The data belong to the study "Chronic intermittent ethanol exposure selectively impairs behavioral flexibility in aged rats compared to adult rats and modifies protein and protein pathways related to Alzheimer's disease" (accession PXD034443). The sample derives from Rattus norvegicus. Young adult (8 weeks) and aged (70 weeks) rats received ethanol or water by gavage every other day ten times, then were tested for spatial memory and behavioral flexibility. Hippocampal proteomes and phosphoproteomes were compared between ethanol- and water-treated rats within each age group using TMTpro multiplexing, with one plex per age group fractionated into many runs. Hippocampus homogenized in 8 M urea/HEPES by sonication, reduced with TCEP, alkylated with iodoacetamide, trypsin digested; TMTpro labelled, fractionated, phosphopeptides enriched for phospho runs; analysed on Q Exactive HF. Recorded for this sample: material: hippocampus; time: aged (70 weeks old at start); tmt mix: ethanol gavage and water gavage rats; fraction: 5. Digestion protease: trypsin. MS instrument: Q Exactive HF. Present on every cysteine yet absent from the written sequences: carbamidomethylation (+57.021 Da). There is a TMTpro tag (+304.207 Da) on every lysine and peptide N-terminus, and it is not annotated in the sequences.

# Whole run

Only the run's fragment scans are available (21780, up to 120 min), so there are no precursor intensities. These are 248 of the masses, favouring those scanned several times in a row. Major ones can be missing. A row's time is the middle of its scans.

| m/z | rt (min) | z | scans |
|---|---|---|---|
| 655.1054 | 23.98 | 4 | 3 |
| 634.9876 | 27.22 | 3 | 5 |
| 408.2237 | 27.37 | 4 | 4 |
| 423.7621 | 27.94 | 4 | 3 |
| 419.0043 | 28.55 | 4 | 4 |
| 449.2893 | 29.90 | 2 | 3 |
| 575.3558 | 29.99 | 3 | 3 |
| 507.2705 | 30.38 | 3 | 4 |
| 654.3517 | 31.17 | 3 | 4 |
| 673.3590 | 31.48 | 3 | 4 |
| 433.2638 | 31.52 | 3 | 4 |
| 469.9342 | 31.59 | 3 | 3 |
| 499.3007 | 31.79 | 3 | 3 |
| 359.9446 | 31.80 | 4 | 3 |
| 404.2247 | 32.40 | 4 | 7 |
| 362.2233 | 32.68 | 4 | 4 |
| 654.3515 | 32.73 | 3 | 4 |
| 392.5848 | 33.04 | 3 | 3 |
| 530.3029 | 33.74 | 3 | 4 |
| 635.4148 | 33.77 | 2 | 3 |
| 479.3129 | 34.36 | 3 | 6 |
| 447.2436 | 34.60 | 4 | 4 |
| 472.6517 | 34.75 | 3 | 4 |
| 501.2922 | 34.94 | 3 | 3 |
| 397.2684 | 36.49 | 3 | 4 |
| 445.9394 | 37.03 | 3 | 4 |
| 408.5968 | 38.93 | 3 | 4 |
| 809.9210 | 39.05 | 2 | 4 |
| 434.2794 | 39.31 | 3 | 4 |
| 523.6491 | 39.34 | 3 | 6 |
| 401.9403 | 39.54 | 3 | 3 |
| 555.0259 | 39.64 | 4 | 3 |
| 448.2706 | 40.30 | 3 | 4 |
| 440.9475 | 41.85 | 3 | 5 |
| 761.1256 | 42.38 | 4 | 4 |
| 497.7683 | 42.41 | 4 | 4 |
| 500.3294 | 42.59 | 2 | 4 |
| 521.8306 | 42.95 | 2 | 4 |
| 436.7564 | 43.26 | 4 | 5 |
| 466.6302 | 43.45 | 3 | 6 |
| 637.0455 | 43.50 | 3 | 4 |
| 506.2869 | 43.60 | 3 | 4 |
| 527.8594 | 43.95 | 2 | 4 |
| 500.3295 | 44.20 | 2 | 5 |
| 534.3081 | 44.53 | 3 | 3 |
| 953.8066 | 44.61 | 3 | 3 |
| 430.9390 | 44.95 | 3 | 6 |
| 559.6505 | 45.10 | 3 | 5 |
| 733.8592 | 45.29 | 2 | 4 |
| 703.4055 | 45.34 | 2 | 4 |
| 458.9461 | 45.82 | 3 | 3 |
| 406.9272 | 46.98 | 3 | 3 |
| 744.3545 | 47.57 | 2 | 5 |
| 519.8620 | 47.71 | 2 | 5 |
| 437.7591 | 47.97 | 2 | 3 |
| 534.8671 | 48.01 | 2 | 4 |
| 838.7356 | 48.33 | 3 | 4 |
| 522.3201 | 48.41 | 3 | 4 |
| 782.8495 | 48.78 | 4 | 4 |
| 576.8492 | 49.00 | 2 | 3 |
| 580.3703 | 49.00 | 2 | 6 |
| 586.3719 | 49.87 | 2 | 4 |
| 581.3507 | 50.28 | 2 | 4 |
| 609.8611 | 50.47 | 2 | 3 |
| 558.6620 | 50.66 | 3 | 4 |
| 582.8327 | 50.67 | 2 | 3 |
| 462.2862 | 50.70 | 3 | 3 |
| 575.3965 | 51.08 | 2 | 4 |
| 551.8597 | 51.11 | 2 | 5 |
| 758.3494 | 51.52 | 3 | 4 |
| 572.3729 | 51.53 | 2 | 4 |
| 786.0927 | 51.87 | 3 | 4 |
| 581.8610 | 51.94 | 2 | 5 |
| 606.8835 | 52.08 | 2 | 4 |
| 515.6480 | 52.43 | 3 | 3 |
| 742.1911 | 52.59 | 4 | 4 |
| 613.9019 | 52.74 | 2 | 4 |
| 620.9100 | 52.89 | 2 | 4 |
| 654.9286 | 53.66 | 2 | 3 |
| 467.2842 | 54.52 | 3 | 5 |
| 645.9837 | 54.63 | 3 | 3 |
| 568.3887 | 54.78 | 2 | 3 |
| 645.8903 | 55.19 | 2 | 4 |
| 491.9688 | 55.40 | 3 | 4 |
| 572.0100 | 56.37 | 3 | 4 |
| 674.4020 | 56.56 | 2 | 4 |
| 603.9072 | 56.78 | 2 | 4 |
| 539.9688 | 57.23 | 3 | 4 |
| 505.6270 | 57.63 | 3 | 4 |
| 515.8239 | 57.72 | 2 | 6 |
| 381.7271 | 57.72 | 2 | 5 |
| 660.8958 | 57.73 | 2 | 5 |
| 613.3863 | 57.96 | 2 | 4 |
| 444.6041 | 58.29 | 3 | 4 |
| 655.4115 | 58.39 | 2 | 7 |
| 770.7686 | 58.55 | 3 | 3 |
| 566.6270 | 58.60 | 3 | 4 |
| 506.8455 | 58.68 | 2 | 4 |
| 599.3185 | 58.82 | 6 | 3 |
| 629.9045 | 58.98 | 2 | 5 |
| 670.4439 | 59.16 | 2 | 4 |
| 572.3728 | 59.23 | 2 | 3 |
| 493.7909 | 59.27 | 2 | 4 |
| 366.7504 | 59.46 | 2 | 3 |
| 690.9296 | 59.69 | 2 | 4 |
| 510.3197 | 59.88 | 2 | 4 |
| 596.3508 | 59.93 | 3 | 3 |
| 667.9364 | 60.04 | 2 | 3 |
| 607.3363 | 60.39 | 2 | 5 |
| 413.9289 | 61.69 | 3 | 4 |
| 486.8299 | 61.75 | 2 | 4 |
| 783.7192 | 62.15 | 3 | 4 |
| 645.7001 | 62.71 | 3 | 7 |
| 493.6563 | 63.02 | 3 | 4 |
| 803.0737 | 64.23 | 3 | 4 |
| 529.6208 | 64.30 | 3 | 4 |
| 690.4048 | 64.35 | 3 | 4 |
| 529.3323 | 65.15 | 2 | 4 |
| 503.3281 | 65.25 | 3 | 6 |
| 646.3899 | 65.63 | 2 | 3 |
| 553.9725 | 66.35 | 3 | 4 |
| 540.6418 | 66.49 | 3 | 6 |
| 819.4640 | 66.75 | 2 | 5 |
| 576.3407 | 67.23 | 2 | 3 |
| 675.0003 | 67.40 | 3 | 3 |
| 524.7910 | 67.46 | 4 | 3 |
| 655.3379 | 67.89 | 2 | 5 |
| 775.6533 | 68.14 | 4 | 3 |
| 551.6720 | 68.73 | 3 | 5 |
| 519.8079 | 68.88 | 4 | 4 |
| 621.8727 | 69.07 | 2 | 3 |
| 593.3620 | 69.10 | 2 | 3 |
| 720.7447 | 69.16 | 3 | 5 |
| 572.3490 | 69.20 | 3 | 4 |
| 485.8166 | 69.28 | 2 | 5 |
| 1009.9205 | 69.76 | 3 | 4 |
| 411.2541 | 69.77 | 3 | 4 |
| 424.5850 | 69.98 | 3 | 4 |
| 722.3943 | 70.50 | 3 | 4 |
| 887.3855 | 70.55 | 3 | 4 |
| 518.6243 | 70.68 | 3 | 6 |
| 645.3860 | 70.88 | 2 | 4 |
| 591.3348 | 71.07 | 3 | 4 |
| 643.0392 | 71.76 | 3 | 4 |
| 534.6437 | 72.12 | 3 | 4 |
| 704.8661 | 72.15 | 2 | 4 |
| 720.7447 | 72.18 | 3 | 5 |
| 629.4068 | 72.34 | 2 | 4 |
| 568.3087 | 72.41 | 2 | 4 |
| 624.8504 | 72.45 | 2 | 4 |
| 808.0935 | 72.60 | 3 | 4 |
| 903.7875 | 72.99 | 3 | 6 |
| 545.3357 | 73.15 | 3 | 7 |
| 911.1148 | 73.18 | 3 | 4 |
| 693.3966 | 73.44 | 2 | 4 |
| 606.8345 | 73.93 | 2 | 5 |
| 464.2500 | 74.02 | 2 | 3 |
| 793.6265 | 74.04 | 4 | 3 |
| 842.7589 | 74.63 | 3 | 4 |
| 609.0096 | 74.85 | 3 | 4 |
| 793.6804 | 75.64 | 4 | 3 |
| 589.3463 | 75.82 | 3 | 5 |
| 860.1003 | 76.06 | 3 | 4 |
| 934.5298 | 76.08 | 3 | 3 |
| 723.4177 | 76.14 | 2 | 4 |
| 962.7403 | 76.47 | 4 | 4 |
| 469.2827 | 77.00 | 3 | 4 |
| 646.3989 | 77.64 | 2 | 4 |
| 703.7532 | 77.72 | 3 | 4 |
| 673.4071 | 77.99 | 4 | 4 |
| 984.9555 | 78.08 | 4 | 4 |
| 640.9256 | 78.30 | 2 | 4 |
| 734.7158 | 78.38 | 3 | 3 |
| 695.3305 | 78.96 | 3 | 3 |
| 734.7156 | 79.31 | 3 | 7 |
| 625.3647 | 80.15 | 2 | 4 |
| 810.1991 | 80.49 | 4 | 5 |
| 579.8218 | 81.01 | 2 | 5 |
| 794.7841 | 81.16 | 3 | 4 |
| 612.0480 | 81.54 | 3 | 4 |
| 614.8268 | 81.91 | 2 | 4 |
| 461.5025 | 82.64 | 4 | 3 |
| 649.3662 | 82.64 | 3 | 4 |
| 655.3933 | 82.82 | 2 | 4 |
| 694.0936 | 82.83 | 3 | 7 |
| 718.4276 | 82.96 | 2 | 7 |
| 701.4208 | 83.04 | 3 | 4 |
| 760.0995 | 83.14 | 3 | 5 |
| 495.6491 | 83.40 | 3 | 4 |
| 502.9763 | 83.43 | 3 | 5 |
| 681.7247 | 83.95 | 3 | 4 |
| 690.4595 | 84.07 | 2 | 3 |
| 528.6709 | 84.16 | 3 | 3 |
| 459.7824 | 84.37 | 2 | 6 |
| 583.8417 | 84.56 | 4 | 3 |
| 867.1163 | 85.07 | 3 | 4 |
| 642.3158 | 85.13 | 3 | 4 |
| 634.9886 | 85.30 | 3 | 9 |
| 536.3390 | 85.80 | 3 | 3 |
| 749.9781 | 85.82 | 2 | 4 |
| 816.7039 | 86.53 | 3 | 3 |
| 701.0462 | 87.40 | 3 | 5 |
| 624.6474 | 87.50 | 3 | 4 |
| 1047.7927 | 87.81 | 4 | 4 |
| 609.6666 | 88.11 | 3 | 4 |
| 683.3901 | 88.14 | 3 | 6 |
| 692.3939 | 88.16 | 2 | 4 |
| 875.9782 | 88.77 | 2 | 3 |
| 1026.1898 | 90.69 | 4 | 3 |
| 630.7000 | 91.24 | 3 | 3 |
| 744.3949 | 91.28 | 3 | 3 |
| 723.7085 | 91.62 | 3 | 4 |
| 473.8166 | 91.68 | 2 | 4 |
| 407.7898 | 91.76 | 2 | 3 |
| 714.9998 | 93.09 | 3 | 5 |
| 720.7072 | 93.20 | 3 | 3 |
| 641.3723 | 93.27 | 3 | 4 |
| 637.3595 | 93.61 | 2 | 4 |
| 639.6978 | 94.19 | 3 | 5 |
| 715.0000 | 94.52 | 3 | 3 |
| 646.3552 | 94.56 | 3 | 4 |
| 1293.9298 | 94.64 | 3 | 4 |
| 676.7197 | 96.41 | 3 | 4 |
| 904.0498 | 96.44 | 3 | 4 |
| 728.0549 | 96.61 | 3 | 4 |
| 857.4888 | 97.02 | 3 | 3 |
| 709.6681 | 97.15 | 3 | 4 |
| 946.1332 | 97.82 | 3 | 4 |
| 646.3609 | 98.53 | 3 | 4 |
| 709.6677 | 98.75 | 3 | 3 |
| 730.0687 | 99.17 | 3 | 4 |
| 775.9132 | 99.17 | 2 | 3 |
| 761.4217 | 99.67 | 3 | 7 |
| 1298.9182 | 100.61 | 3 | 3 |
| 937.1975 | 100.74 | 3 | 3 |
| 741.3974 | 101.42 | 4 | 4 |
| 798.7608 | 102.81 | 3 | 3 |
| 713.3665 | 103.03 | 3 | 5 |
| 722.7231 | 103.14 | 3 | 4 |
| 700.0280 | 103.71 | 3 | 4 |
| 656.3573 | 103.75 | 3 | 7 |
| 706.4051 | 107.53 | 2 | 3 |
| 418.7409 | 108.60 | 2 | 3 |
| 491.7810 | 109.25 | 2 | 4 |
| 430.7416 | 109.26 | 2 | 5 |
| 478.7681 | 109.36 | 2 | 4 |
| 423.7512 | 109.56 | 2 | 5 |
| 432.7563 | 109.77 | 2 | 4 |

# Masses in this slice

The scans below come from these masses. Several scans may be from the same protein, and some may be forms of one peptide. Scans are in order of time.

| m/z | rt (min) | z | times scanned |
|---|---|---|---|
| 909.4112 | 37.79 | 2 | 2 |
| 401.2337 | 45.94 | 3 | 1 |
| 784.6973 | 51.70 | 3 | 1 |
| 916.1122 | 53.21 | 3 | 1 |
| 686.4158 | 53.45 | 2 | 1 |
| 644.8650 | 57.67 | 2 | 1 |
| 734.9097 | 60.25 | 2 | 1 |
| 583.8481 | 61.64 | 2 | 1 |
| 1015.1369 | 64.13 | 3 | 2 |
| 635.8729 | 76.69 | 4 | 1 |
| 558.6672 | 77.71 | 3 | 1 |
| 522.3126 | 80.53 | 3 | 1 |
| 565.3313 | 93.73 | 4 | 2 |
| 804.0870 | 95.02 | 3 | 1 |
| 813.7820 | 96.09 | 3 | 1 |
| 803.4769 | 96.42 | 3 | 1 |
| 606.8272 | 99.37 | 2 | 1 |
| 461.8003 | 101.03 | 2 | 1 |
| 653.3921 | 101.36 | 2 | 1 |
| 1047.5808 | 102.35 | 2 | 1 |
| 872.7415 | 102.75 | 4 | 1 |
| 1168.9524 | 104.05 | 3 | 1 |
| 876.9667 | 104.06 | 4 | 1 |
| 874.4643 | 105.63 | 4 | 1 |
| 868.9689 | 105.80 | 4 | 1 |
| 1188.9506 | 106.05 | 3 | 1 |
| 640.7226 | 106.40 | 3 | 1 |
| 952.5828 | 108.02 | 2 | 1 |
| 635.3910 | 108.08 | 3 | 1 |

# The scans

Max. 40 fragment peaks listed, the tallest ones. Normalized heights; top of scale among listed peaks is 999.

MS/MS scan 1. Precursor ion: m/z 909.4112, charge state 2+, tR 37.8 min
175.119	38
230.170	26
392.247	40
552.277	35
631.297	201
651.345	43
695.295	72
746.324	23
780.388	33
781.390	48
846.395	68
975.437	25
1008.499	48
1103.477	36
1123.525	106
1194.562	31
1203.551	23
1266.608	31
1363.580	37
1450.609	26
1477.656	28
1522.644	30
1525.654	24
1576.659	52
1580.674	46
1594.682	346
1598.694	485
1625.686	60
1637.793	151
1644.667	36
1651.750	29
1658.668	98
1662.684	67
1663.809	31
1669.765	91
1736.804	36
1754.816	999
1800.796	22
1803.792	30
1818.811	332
Interpretation: none found

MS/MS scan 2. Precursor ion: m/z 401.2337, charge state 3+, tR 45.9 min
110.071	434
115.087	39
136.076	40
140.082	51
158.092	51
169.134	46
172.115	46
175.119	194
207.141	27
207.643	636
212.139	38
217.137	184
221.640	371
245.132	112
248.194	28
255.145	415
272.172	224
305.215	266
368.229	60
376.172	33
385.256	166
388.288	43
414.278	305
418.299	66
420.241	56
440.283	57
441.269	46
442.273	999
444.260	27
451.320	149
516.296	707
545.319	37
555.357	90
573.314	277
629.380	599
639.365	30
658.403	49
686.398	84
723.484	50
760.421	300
Interpretation: HMLMLPR
Assignment confidence: high, 99%
Ions assigned:
175.119,y1
272.172,y2
385.256,y3
516.296,y4
629.380,y5
760.421,y6
442.273,b1
221.640,b1(2+)
573.314,b2
686.398,b3
158.092,y1-NH3
255.145,y2-NH3
368.229,y3-NH3
414.278,a1
545.319,a2
658.403,a3
217.137,internal ML-CO
245.132,internal ML
376.172,internal MLM
110.071,Imm-H
305.215,whole tag

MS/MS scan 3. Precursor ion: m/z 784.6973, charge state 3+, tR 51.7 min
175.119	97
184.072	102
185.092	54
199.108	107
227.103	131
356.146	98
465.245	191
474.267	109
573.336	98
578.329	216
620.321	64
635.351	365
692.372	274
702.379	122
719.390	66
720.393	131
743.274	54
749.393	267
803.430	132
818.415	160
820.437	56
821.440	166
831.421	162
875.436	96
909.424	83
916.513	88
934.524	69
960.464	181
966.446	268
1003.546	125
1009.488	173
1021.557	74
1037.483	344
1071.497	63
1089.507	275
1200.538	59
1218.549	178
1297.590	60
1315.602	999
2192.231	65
Interpretation: CLGGGCGAPEEEEEVAVER
Assignment confidence: high, 99%
Ions assigned:
175.119,y1
474.267,y4
573.336,y5
702.379,y6
831.421,y7
960.464,y8
1089.507,y9
1218.549,y10
1315.602,y11
465.245,b1
578.329,b2
635.351,b3
692.372,b4
749.393,b5
909.424,b6
966.446,b7
1037.483,b8
1071.497,y9-H2O
1200.538,y10-H2O
1297.590,y11-H2O
1009.488,a8
199.108,internal PE-CO
227.103,internal PE
356.146,internal PEE
743.274,internal PEEEEE

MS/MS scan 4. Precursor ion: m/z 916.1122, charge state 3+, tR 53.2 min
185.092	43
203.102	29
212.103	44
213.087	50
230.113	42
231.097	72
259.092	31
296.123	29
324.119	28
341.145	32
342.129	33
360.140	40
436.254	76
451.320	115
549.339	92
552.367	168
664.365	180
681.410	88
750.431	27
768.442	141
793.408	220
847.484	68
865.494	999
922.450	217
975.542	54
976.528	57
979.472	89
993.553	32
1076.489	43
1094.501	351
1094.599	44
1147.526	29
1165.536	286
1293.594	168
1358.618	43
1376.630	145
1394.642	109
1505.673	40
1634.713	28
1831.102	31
Interpretation: MLDEEGDAQTEETQPSETK
Assignment confidence: high, 99%
Ions assigned:
451.320,y1
552.367,y2
681.410,y3
768.442,y4
865.494,y5
993.553,y6
1094.599,y7
436.254,b1
549.339,b2
664.365,b3
793.408,b4
922.450,b5
979.472,b6
1094.501,b7
1165.536,b8
1293.594,b9
1394.642,b10
750.431,y4-H2O
847.484,y5-H2O
975.542,y6-H2O
976.528,y6-NH3
1076.489,b7-H2O
1147.526,b8-H2O
1376.630,b10-H2O
1505.673,b11-H2O
1634.713,b12-H2O
185.092,internal PS
203.102,internal TE-CO
212.103,internal QT-H2O
213.087,internal TE-H2O
230.113,internal QT
231.097,internal TE
259.092,internal EE
342.129,internal TEE-H2O
360.140,internal TEE

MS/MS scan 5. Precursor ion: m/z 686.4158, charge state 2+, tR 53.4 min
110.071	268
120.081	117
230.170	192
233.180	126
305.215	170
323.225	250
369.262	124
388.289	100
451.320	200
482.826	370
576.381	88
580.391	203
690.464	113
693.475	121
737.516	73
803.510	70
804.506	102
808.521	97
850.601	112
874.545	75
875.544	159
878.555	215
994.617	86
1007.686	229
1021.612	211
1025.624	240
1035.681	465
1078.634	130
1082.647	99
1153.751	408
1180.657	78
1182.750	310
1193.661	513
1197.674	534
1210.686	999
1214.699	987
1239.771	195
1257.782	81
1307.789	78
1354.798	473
Interpretation: KLNAFGN
Assignment confidence: low, 60%
Ions assigned:
737.516,b1
850.601,b2
1035.681,b4
1182.750,b5
1239.771,b6
1007.686,a4
120.081,Imm-F
305.215,whole tag

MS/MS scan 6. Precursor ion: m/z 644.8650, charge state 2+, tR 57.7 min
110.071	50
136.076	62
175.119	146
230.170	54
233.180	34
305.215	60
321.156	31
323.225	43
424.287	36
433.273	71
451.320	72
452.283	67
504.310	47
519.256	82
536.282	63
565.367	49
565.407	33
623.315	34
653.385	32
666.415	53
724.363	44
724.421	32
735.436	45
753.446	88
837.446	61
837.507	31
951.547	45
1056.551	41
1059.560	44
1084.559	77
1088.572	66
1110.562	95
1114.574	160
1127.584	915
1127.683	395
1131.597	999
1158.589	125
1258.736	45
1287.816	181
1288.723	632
Interpretation: FLTSPTYR
Assignment confidence: high, 99%
Ions assigned:
175.119,y1
536.282,y4
623.315,y5
724.363,y6
837.446,y7
452.283,b1
565.367,b2
666.415,b3
753.446,b4
951.547,b6
321.156,y2-NH3
519.256,y4-NH3
735.436,b4-H2O
424.287,a1
1288.723,precursor
136.076,Imm-Y
305.215,whole tag

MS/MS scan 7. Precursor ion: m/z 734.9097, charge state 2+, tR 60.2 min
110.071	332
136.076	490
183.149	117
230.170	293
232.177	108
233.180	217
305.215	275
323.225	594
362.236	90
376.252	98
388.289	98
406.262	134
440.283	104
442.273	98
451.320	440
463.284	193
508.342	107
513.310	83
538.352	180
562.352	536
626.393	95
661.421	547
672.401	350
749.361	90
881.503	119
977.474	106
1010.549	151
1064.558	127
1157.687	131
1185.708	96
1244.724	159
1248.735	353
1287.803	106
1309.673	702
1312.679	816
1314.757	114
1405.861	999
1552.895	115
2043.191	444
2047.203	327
Interpretation: TFCTFGK
Assignment confidence: fairly high, 90%
Ions assigned:
451.320,y1
508.342,y2
406.262,b1
305.215,whole tag

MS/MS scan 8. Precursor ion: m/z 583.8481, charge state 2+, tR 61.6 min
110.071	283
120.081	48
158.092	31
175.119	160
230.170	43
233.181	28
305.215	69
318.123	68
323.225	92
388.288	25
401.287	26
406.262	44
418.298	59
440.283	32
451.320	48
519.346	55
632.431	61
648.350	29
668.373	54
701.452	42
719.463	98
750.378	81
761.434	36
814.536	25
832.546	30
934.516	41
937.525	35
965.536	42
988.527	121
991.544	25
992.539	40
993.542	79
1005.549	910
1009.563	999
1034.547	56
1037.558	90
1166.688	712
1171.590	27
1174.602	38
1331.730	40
Interpretation: TLLSLCR
Assignment confidence: fairly high, 90%
Ions assigned:
175.119,y1
648.350,y5
761.434,y6
406.262,b1
519.346,b2
632.431,b3
719.463,b4
832.546,b5
158.092,y1-NH3
318.123,y2-NH3
701.452,b4-H2O
814.536,b5-H2O
1166.688,precursor
305.215,whole tag

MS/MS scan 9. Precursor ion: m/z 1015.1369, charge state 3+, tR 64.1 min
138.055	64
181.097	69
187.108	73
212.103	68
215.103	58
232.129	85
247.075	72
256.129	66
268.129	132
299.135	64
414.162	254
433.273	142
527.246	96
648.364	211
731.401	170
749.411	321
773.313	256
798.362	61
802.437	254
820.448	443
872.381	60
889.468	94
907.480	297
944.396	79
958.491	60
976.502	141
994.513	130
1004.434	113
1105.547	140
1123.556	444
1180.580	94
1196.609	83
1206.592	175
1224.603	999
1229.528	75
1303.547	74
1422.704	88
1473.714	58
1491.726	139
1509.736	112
Interpretation: QSQTASSETPTSPASSSTPNSDIMDVN
Assignment confidence: fairly high, 90%
Ions assigned:
232.129,y2
1004.434,y9
433.273,b1
648.364,b3
749.411,b4
820.448,b5
907.480,b6
994.513,b7
1123.556,b8
1224.603,b9
1422.704,b11
1509.736,b12
215.103,y2-NH3
731.401,b4-H2O
802.437,b5-H2O
889.468,b6-H2O
976.502,b7-H2O
1105.547,b8-H2O
1206.592,b9-H2O
1491.726,b12-H2O
1196.609,a9
212.103,internal PN
247.075,internal MD
256.129,internal SPA
299.135,internal PNS
414.162,internal PNSD
527.246,internal PNSDI

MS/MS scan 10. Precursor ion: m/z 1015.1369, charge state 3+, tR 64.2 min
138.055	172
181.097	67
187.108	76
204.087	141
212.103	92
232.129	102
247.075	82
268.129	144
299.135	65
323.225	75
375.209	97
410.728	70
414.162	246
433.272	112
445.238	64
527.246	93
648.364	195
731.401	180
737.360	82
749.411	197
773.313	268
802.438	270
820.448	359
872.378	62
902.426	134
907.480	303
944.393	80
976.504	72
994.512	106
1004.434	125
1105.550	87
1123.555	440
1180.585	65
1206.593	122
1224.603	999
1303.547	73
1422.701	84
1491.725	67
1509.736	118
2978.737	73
The same precursor as scan 9 and at about the same time. Recurring here: that scan's b6, b7, b8, b9, b11, b12, y2 and y9.
Interpretation: QSQTASSETPTSPASSSTPNSDIMDVN
Assignment confidence: fairly high, 90%
Ions assigned:
232.129,y2
1004.434,y9
433.272,b1
648.364,b3
749.411,b4
820.448,b5
907.480,b6
994.512,b7
1123.555,b8
1224.603,b9
1422.701,b11
1509.736,b12
731.401,b4-H2O
802.438,b5-H2O
976.504,b7-H2O
1105.550,b8-H2O
1206.593,b9-H2O
1491.725,b12-H2O
212.103,internal PN
247.075,internal MD
299.135,internal PNS
414.162,internal PNSD
527.246,internal PNSDI

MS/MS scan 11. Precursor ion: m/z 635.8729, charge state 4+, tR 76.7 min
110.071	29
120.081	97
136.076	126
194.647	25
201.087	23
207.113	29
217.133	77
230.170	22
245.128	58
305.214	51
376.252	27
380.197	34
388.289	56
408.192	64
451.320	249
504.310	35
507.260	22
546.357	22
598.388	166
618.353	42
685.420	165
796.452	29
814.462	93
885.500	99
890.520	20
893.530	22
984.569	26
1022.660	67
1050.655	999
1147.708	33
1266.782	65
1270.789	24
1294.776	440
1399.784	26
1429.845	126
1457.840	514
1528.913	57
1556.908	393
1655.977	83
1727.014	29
Interpretation: AQNKPFYVVAESFK
Assignment confidence: high, 99%
Ions assigned:
451.320,y1
598.388,y2
685.420,y3
814.462,y4
885.500,y5
984.569,y6
376.252,b1
504.310,b2
618.353,b3
1050.655,b4
1147.708,b5
1294.776,b6
1457.840,b7
1556.908,b8
1655.977,b9
1727.014,b10
796.452,y4-H2O
1022.660,a4
1266.782,a6
1429.845,a7
1528.913,a8
201.087,internal AE
217.133,internal PF-CO
245.128,internal PF
408.192,internal PFY
507.260,internal PFYV
120.081,Imm-F
136.076,Imm-Y
305.214,whole tag

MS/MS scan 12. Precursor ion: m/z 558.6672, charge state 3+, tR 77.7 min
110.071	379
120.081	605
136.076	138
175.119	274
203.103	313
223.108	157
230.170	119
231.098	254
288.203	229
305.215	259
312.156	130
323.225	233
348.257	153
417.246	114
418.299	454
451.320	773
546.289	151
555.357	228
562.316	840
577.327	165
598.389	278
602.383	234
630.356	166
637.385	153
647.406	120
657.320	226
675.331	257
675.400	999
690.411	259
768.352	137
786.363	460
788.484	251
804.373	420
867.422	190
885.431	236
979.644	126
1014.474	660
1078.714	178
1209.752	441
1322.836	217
Interpretation: NGTILQLAISPSR
Assignment confidence: medium, 70%
Next best: GAEILADTFK selected as M+1, very low, 10%
More than one peptide fits the precursor and some of the fragments.
Ions assigned (top candidate):
175.119,y1
630.356,y6
577.327,b3
690.411,b4
305.215,whole tag

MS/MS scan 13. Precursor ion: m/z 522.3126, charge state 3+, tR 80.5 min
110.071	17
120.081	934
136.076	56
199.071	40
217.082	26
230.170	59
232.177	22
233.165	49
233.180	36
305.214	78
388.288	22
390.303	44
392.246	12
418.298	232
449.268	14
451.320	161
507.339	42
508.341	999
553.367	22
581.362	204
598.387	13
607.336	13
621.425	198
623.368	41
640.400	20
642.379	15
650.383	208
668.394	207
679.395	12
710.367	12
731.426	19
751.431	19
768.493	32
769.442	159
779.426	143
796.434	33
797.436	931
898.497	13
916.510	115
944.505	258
Interpretation: LYSEFLGK
Assignment confidence: fairly high, 95%
Next best: IYSEFLGK, very low, 5%
I/L variants: identical fragment masses.
Ions assigned (top candidate):
451.320,y1
508.341,y2
621.425,y3
768.493,y4
449.268,y5(2+)
418.298,b1
581.362,b2
668.394,b3
797.436,b4
944.505,b5
650.383,b3-H2O
779.426,b4-H2O
390.303,a1
553.367,a2
640.400,a3
769.442,a4
916.510,a5
199.071,internal SE-H2O
217.082,internal SE
120.081,Imm-F
136.076,Imm-Y
305.214,whole tag

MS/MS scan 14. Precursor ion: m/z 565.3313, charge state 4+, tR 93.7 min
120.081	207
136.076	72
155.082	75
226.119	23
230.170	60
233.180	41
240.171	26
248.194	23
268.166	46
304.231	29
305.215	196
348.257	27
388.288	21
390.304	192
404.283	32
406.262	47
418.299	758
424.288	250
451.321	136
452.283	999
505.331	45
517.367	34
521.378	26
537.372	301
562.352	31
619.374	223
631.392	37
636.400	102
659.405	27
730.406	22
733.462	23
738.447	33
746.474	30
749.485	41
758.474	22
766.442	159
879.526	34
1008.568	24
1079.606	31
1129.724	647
Interpretation: TVNFLEAYPGILGQK
Assignment confidence: high, 99%
Ions assigned:
451.321,y1
636.400,y3
749.485,y4
406.262,b1
505.331,b2
619.374,b3
766.442,b4
879.526,b5
1008.568,b6
1079.606,b7
562.352,y2-NH3
738.447,a4
268.166,internal PGI
120.081,Imm-F
136.076,Imm-Y
305.215,whole tag

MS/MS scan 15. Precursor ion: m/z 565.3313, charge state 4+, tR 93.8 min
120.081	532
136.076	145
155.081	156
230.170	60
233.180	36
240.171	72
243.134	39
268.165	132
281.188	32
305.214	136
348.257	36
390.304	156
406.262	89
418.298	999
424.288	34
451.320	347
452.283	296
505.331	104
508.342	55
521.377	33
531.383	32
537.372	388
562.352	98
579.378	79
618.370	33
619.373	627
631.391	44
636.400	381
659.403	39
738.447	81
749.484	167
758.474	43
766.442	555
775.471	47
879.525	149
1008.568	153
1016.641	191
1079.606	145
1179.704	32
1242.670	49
The same precursor as scan 14 and at about the same time. Recurring here: scan 14's b3, b4, b5, b6, b7, y1, y3 and y4.
Interpretation: TVNFLEAYPGILGQK
Assignment confidence: high, 99%
Ions assigned:
451.320,y1
579.378,y2
636.400,y3
749.484,y4
1016.641,y7
1179.704,y8
406.262,b1
505.331,b2
619.373,b3
766.442,b4
879.525,b5
1008.568,b6
1079.606,b7
1242.670,b8
562.352,y2-NH3
738.447,a4
155.081,internal PG
243.134,internal LE
268.165,internal PGI
120.081,Imm-F
136.076,Imm-Y
305.214,whole tag

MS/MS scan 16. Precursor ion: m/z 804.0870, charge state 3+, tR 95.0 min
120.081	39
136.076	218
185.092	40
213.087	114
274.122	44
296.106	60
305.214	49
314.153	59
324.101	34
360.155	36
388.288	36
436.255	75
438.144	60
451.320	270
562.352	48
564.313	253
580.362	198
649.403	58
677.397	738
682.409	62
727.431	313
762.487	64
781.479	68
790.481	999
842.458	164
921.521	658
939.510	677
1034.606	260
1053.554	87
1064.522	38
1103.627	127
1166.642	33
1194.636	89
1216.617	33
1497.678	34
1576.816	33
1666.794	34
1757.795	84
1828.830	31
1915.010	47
Interpretation: MQLIMLCYNPDFEK
Assignment confidence: high, 99%
Ions assigned:
451.320,y1
580.362,y2
727.431,y3
842.458,y4
939.510,y5
1053.554,y6
1216.617,y7
436.255,b1
564.313,b2
677.397,b3
790.481,b4
921.521,b5
1034.606,b6
1194.636,b7
562.352,y2-H2O
1666.794,b11-NH3
649.403,a3
762.487,a4
1166.642,a7
185.092,internal PD-CO
213.087,internal PD
274.122,internal LC
296.106,internal CY-CO
324.101,internal CY
360.155,internal PDF
438.144,internal CYN
120.081,Imm-F
136.076,Imm-Y
305.214,whole tag

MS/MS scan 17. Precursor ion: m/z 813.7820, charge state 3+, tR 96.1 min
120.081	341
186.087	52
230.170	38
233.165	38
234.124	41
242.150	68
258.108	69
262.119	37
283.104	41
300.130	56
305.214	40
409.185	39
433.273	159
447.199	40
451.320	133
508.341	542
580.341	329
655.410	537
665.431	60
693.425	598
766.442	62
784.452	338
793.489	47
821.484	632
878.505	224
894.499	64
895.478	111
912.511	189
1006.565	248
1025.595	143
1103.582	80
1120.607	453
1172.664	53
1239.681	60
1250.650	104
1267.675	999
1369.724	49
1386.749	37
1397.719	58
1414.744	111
Interpretation: QFLQGQNFFLQEFGK
Assignment confidence: high, 99%
Ions assigned:
451.320,y1
508.341,y2
655.410,y3
784.452,y4
912.511,y5
1025.595,y6
1172.664,y7
433.273,b1
580.341,b2
693.425,b3
821.484,b4
878.505,b5
1006.565,b6
1120.607,b7
1267.675,b8
1414.744,b9
766.442,y4-H2O
894.499,y5-H2O
895.478,y5-NH3
1103.582,b7-NH3
1250.650,b8-NH3
1397.719,b9-NH3
665.431,a3
793.489,a4
1239.681,a8
1386.749,a9
186.087,internal QG
234.124,internal NF-CO
242.150,internal LQ
258.108,internal QE
262.119,internal NF
300.130,internal GQN
409.185,internal NFF
447.199,internal GQNF
120.081,Imm-F
305.214,whole tag

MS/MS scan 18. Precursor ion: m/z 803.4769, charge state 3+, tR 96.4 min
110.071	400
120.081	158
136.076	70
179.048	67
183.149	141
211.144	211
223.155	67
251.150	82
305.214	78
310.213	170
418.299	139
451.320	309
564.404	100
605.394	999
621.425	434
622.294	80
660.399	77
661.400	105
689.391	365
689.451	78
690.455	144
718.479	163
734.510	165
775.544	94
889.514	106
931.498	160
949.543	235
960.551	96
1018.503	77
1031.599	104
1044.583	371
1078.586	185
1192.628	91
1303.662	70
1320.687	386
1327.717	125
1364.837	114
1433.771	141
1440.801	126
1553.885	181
Interpretation: NNGVLFENQLLQIGLK
Assignment confidence: high, 99%
Ions assigned:
451.320,y1
564.404,y2
621.425,y3
734.510,y4
689.391,b4
949.543,b6
1078.586,b7
1192.628,b8
1320.687,b9
1433.771,b10
1303.662,b9-NH3
661.400,a4
120.081,Imm-F
305.214,whole tag

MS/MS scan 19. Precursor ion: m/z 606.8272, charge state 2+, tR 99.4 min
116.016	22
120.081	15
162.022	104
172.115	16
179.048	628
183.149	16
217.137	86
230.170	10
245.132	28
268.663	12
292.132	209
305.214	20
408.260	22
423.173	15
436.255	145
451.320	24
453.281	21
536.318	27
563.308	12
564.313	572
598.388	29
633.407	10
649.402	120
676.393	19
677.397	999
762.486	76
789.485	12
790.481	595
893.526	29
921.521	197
Against scan 16, this peptide measures about 1197.60 Da lighter. The peaks in common include scan 16's b1, b2, b3, b4 and b5.
Interpretation: MQLIMLC
Assignment confidence: high, 99%
Ions assigned:
179.048,y1
292.132,y2
423.173,y3
436.255,b1
564.313,b2
677.397,b3
790.481,b4
921.521,b5
408.260,a1
536.318,a2
649.402,a3
762.486,a4
893.526,a5
217.137,internal IM-CO
245.132,internal IM
305.214,whole tag

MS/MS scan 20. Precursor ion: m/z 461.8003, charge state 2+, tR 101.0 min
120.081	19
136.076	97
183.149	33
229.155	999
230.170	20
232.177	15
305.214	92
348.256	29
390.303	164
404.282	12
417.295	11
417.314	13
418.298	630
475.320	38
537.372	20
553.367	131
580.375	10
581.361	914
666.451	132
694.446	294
Interpretation: unknown

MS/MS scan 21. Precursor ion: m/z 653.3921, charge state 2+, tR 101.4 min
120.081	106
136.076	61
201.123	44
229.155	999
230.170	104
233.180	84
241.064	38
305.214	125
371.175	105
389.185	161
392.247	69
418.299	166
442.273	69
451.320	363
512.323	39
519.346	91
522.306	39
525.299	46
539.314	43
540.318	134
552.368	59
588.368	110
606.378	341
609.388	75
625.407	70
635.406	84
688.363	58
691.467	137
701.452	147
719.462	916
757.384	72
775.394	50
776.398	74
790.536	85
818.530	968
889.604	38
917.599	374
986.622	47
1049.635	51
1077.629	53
Interpretation: LTSLVVCPL
Assignment confidence: high, 99%
Ions assigned:
229.155,y2
389.185,y3
418.299,b1
519.346,b2
606.378,b3
719.462,b4
818.530,b5
917.599,b6
1077.629,b7
371.175,y3-H2O
588.368,b3-H2O
701.452,b4-H2O
691.467,a4
790.536,a5
889.604,a6
1049.635,a7
201.123,internal SL
305.214,whole tag

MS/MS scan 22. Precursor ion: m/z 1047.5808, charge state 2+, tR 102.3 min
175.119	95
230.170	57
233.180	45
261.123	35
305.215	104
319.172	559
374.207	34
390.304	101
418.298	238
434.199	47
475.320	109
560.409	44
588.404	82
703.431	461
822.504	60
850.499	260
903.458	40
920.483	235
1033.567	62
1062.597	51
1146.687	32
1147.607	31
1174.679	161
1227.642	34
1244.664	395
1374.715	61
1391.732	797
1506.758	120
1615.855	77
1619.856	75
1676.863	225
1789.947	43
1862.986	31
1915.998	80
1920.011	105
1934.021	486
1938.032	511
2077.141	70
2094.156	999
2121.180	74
Interpretation: LGLDFPNLPYLIDGSR
Assignment confidence: high, 99%
Ions assigned:
175.119,y1
319.172,y3
434.199,y4
920.483,y8
1033.567,y9
1147.607,y10
1244.664,y11
1391.732,y12
1506.758,y13
1619.856,y14
1676.863,y15
418.298,b1
475.320,b2
588.404,b3
703.431,b4
850.499,b5
1174.679,b8
903.458,y8-NH3
1227.642,y11-NH3
1374.715,y12-NH3
390.304,a1
560.409,a3
822.504,a5
1146.687,a8
2094.156,precursor
261.123,internal PY
374.207,internal LPY
305.215,whole tag

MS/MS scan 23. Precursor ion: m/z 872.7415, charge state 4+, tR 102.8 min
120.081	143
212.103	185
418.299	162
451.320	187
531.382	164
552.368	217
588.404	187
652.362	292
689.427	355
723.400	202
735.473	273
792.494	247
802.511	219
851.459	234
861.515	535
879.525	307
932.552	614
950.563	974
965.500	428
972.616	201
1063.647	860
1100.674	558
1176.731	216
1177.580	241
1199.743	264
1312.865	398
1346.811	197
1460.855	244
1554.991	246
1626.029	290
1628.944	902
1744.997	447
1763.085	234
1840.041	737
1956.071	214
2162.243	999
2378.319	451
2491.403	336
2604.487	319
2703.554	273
Interpretation: IIGFGSALLEEVDPNPANFVGAGIIHTK
Assignment confidence: high, 99%
Ions assigned:
451.320,y1
552.368,y2
689.427,y3
802.511,y4
972.616,y6
1100.674,y8
1199.743,y9
1346.811,y10
1460.855,y11
1628.944,y13
1840.041,y15
652.362,y16(3+)
418.299,b1
531.382,b2
588.404,b3
735.473,b4
792.494,b5
879.525,b6
950.563,b7
1063.647,b8
1176.731,b9
861.515,b6-H2O
932.552,b7-H2O
212.103,internal PN
120.081,Imm-F

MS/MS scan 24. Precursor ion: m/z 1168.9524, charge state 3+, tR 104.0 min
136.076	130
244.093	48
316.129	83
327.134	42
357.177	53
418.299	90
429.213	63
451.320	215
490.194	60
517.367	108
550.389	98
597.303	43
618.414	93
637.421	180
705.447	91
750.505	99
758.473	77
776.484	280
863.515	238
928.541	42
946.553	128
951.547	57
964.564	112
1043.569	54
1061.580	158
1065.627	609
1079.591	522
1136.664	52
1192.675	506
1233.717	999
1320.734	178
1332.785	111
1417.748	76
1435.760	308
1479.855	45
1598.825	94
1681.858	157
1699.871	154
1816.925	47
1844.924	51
Interpretation: IVTSASTDLQDYTYYFVPAPW[Dioxidation]LSVK
Assignment confidence: fairly high, 90%
Ions assigned:
451.320,y1
550.389,y2
637.421,y3
750.505,y4
1065.627,y6
1136.664,y7
1233.717,y8
1332.785,y9
1479.855,y10
418.299,b1
517.367,b2
618.414,b3
705.447,b4
776.484,b5
863.515,b6
964.564,b7
1079.591,b8
1192.675,b9
1320.734,b10
1435.760,b11
1598.825,b12
1699.871,b13
951.547,y5-NH3
758.473,b5-H2O
946.553,b7-H2O
1061.580,b8-H2O
1417.748,b11-H2O
1681.858,b13-H2O
1844.924,b14-H2O
244.093,internal QD
316.129,internal PW[Dioxidation]
327.134,internal YY
357.177,internal DLQ
429.213,internal PW[Dioxidation]L
597.303,internal PAPW[Dioxidation]L
136.076,Imm-Y

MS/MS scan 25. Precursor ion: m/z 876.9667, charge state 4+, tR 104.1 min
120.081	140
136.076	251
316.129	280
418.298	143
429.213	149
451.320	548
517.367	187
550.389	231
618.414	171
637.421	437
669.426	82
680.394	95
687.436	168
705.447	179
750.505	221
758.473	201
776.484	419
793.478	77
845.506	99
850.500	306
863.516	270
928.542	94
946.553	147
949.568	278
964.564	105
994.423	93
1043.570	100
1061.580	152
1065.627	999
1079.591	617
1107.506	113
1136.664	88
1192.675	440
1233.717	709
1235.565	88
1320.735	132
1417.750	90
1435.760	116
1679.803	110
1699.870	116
The same neutral mass as scan 24, in a different charge state and at about the same time. The peaks in common include scan 24's b13, y1, y2, y3, y4, y6, y7 and y8.
Interpretation: IVTSASTDLQDYTYYFVPAPW[Dioxidation]LSVK
Assignment confidence: fairly high, 90%
Ions assigned:
451.320,y1
550.389,y2
637.421,y3
750.505,y4
1065.627,y6
1136.664,y7
1233.717,y8
418.298,b1
517.367,b2
618.414,b3
705.447,b4
776.484,b5
863.516,b6
964.564,b7
1079.591,b8
1192.675,b9
1320.735,b10
1435.760,b11
1699.870,b13
687.436,b4-H2O
758.473,b5-H2O
845.506,b6-H2O
946.553,b7-H2O
1061.580,b8-H2O
1417.750,b11-H2O
316.129,internal PW[Dioxidation]
429.213,internal PW[Dioxidation]L
120.081,Imm-F
136.076,Imm-Y

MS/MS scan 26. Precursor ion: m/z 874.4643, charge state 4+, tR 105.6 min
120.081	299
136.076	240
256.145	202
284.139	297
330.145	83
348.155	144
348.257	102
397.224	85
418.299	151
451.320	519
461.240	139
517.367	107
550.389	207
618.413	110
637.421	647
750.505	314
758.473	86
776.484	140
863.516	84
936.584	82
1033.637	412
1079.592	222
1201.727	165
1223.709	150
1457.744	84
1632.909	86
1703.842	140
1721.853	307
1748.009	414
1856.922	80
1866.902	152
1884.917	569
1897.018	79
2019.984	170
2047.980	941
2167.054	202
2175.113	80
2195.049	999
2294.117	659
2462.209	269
Against scan 24, this peptide measures about 10.01 Da lighter. Recurring here: that scan's b3, b5, b6, b8, y1, y2, y3 and y4.
Interpretation: IVTSASTDLQDYTYYFVPAPWLSVK with a sodium ion in place of a proton (+21.982 Da) (unlocalised)
Assignment confidence: fairly high, 90%
Ions assigned:
451.320,y1
550.389,y2
637.421,y3
750.505,y4
936.584,y5
1033.637,y6
1201.727,y8
2175.113,y15
418.299,b1
517.367,b2
618.413,b3
776.484,b5
863.516,b6
1079.592,b8
1457.744,b11
1721.853,b13
1884.917,b14
2047.980,b15
2195.049,b16
2294.117,b17
2462.209,b19
758.473,b5-H2O
1703.842,b13-H2O
1866.902,b14-H2O
1856.922,a14
2019.984,a15
2167.054,a16
256.145,internal PW-CO
284.139,internal PW
397.224,internal PWL
120.081,Imm-F
136.076,Imm-Y

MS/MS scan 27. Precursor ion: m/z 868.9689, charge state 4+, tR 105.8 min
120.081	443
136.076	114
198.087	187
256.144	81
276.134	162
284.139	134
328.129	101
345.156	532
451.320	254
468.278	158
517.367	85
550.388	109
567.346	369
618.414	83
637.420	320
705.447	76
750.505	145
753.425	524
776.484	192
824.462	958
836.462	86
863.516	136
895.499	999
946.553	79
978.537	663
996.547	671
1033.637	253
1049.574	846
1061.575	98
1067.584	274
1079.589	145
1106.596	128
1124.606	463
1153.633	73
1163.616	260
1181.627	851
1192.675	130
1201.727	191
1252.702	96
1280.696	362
Relative to scan 26, this peptide measures about 21.98 Da lighter. Recurring here: that scan's b6, b8, y1, y2, y3, y4, y6 and y8.
Interpretation: IVTSASTDLQDYTYYFVPAPWLSVK
Assignment confidence: high, 99%
Ions assigned:
451.320,y1
550.388,y2
637.420,y3
750.505,y4
1033.637,y6
1201.727,y8
517.367,b2
618.414,b3
705.447,b4
776.484,b5
863.516,b6
1079.589,b8
1192.675,b9
946.553,b7-H2O
1061.575,b8-H2O
120.081,Imm-F
136.076,Imm-Y

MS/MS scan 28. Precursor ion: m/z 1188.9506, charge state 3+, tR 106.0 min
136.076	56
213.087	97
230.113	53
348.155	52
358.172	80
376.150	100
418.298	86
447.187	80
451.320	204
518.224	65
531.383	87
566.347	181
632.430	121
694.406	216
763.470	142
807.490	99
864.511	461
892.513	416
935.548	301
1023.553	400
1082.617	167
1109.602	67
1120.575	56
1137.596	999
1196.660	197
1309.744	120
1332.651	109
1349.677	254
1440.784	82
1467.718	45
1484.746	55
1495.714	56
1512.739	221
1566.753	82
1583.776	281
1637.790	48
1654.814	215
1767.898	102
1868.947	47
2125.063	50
Interpretation: LLTMEMNPDYAAITQQMLNFAGLQDK
Assignment confidence: high, 99%
Ions assigned:
451.320,y1
566.347,y2
694.406,y3
807.490,y4
864.511,y5
935.548,y6
1082.617,y7
1196.660,y8
1309.744,y9
1440.784,y10
418.298,b1
531.383,b2
632.430,b3
763.470,b4
892.513,b5
1023.553,b6
1137.596,b7
1349.677,b9
1512.739,b10
1583.776,b11
1654.814,b12
1767.898,b13
1868.947,b14
2125.063,b16
1120.575,b7-NH3
1332.651,b9-NH3
1495.714,b10-NH3
1566.753,b11-NH3
1637.790,b12-NH3
1109.602,a7
1484.746,a10
213.087,internal PD
230.113,internal TQ
358.172,internal TQQ
376.150,internal PDY
447.187,internal PDYA
518.224,internal PDYAA
136.076,Imm-Y

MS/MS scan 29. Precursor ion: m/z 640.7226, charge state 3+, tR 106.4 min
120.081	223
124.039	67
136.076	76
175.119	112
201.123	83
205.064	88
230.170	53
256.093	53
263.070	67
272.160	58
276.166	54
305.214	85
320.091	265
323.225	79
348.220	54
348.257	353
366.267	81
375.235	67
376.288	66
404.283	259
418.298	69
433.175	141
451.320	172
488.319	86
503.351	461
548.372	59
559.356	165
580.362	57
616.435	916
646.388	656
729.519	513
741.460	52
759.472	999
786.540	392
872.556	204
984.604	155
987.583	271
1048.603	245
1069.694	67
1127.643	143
Interpretation: VVLLGM[Oxidation]DILSALVTR
Assignment confidence: high, 99%
Ions assigned:
175.119,y1
276.166,y2
375.235,y3
488.319,y4
559.356,y5
646.388,y6
759.472,y7
872.556,y8
987.583,y9
404.283,b1
503.351,b2
616.435,b3
729.519,b4
786.540,b5
1048.603,b7
741.460,y7-H2O
1127.643,y11-CH4SO
984.604,b7-CH4SO
376.288,a1
201.123,internal LS
205.064,internal GM[Oxidation]
263.070,internal M[Oxidation]D
272.160,internal LSA
320.091,internal GM[Oxidation]D
433.175,internal LGM[Oxidation]D
305.214,whole tag

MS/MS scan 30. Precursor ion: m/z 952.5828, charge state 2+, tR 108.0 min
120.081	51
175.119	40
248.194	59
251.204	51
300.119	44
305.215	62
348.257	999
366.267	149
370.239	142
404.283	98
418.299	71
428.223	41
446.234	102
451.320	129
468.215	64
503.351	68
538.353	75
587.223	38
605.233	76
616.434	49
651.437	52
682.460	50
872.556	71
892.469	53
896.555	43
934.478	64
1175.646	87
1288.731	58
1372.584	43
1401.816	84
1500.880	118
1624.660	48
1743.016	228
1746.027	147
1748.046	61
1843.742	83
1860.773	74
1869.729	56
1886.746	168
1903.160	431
Relative to scan 29, the neutral mass is about 15.99 Da lighter. Recurring here: scan 29's b1, b2, b3, y1 and y8.
Interpretation: VVLLGMDILSALVTR
Assignment confidence: fairly high, 90%
Ions assigned:
175.119,y1
872.556,y8
1175.646,y11
1288.731,y12
1401.816,y13
1500.880,y14
404.283,b1
503.351,b2
616.434,b3
305.215,whole tag

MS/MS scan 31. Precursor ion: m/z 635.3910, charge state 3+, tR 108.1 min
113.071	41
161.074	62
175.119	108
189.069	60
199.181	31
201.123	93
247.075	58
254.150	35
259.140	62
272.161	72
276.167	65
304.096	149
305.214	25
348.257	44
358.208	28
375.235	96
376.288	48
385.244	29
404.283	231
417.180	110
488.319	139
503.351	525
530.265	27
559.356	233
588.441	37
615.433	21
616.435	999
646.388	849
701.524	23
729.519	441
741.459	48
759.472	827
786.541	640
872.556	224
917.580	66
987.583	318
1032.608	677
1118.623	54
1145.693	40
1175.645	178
Same neutral mass as scan 30, at another charge and at about the same time. The peaks in common include scan 30's b1, b2, b3, y1, y8 and y11.
Interpretation: VVLLGMDILSALVTR
Assignment confidence: high, 99%
Ions assigned:
175.119,y1
276.167,y2
375.235,y3
488.319,y4
559.356,y5
646.388,y6
759.472,y7
872.556,y8
987.583,y9
1118.623,y10
1175.645,y11
404.283,b1
503.351,b2
616.435,b3
729.519,b4
786.541,b5
917.580,b6
1032.608,b7
1145.693,b8
259.140,y2-NH3
358.208,y3-NH3
741.459,y7-H2O
376.288,a1
588.441,a3
701.524,a4
161.074,internal GM-CO
189.069,internal GM
201.123,internal LS
247.075,internal MD
254.150,internal LSA-H2O
272.161,internal LSA
304.096,internal GMD
385.244,internal ILSA
417.180,internal LGMD
305.214,whole tag

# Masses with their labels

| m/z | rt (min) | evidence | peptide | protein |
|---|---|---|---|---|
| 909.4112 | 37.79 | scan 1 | unknown | - |
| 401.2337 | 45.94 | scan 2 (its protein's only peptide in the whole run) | HMLMLPR | Nat8f1 (rests on one peptide) |
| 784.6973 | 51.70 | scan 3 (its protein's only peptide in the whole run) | CLGGGCGAPEEEEEVAVER | Ano8 (rests on one peptide) |
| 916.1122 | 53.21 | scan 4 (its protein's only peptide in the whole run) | MLDEEGDAQTEETQPSETK | Eif2s2 (rests on one peptide) |
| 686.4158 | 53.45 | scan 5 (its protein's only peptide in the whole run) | KLNAFGN (uncertain) | Ehd3 (or a close relative), if the peptide is right (rests on one peptide) |
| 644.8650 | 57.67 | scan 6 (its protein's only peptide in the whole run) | FLTSPTYR | Rgs19 (rests on one peptide) |
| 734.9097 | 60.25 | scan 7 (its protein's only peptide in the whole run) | TFCTFGK | Pcdh17 (rests on one peptide) |
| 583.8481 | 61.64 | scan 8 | TLLSLCR | Asb1 |
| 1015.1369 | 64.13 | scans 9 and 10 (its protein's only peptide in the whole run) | QSQTASSETPTSPASSSTPNSDIMDVN | Usp11 (rests on one peptide) |
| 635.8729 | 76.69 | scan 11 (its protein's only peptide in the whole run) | AQNKPFYVVAESFK | Eif2b1 (rests on one peptide) |
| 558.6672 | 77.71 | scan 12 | NGTILQLAISPSR (uncertain) | Elmo2, if the peptide is right |
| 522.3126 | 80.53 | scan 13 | LYSEFLGK | Gstm1 (or a close relative) |
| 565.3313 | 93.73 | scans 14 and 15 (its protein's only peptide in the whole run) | TVNFLEAYPGILGQK | Acox3 (rests on one peptide) |
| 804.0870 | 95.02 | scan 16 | MQLIMLCYNPDFEK | Gstm1 |
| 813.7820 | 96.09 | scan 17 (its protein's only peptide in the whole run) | QFLQGQNFFLQEFGK | Man2c1 (rests on one peptide) |
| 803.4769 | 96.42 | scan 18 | NNGVLFENQLLQIGLK | Ap2a2 |
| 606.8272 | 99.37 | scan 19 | MQLIMLC | Gstm1 |
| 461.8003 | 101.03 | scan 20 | unknown | - |
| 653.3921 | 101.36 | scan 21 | LTSLVVCPL | Asb1 |
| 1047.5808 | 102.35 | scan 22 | LGLDFPNLPYLIDGSR | Gstm1 |
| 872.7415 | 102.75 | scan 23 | IIGFGSALLEEVDPNPANFVGAGIIHTK | Ap2a2 |
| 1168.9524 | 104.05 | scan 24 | IVTSASTDLQDYTYYFVPAPW[Dioxidation]LSVK | Ap2a2 |
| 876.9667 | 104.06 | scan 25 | IVTSASTDLQDYTYYFVPAPW[Dioxidation]LSVK | Ap2a2 |
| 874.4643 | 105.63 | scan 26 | IVTSASTDLQDYTYYFVPAPWLSVK plus a sodium ion in place of a proton (+21.982 Da), site not determined | Ap2a2 |
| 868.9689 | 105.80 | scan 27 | IVTSASTDLQDYTYYFVPAPWLSVK | Ap2a2 |
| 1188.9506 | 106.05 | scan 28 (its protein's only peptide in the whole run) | LLTMEMNPDYAAITQQMLNFAGLQDK | Comt (rests on one peptide) |
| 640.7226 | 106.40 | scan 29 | VVLLGM[Oxidation]DILSALVTR | Clasp1 |
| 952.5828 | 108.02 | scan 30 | VVLLGMDILSALVTR | Clasp1 |
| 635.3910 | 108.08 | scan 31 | VVLLGMDILSALVTR | Clasp1 |

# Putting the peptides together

- Scans 8 and 21: 2 peptides of Ankyrin repeat and SOCS box protein 1 (Asb1, A0A8I5ZYZ6). These scans cover residues 192-200 and 302-308 of its 339 residues.
- Scans 13, 16, 19 and 22: 4 peptides of Glutathione S-transferase Mu 1 (Gstm1, P04905). These scans cover residues 53-68, 109-122 and 137-144 of its 218 residues. 1 of the peptides could also come from a close relative.
- Scans 18, 23, 24, 25, 26 and 27: 3 peptides of AP-2 complex subunit alpha-2 (Ap2a2, P18484). These scans cover residues 236-260, 712-727 and 869-896 of its 938 residues.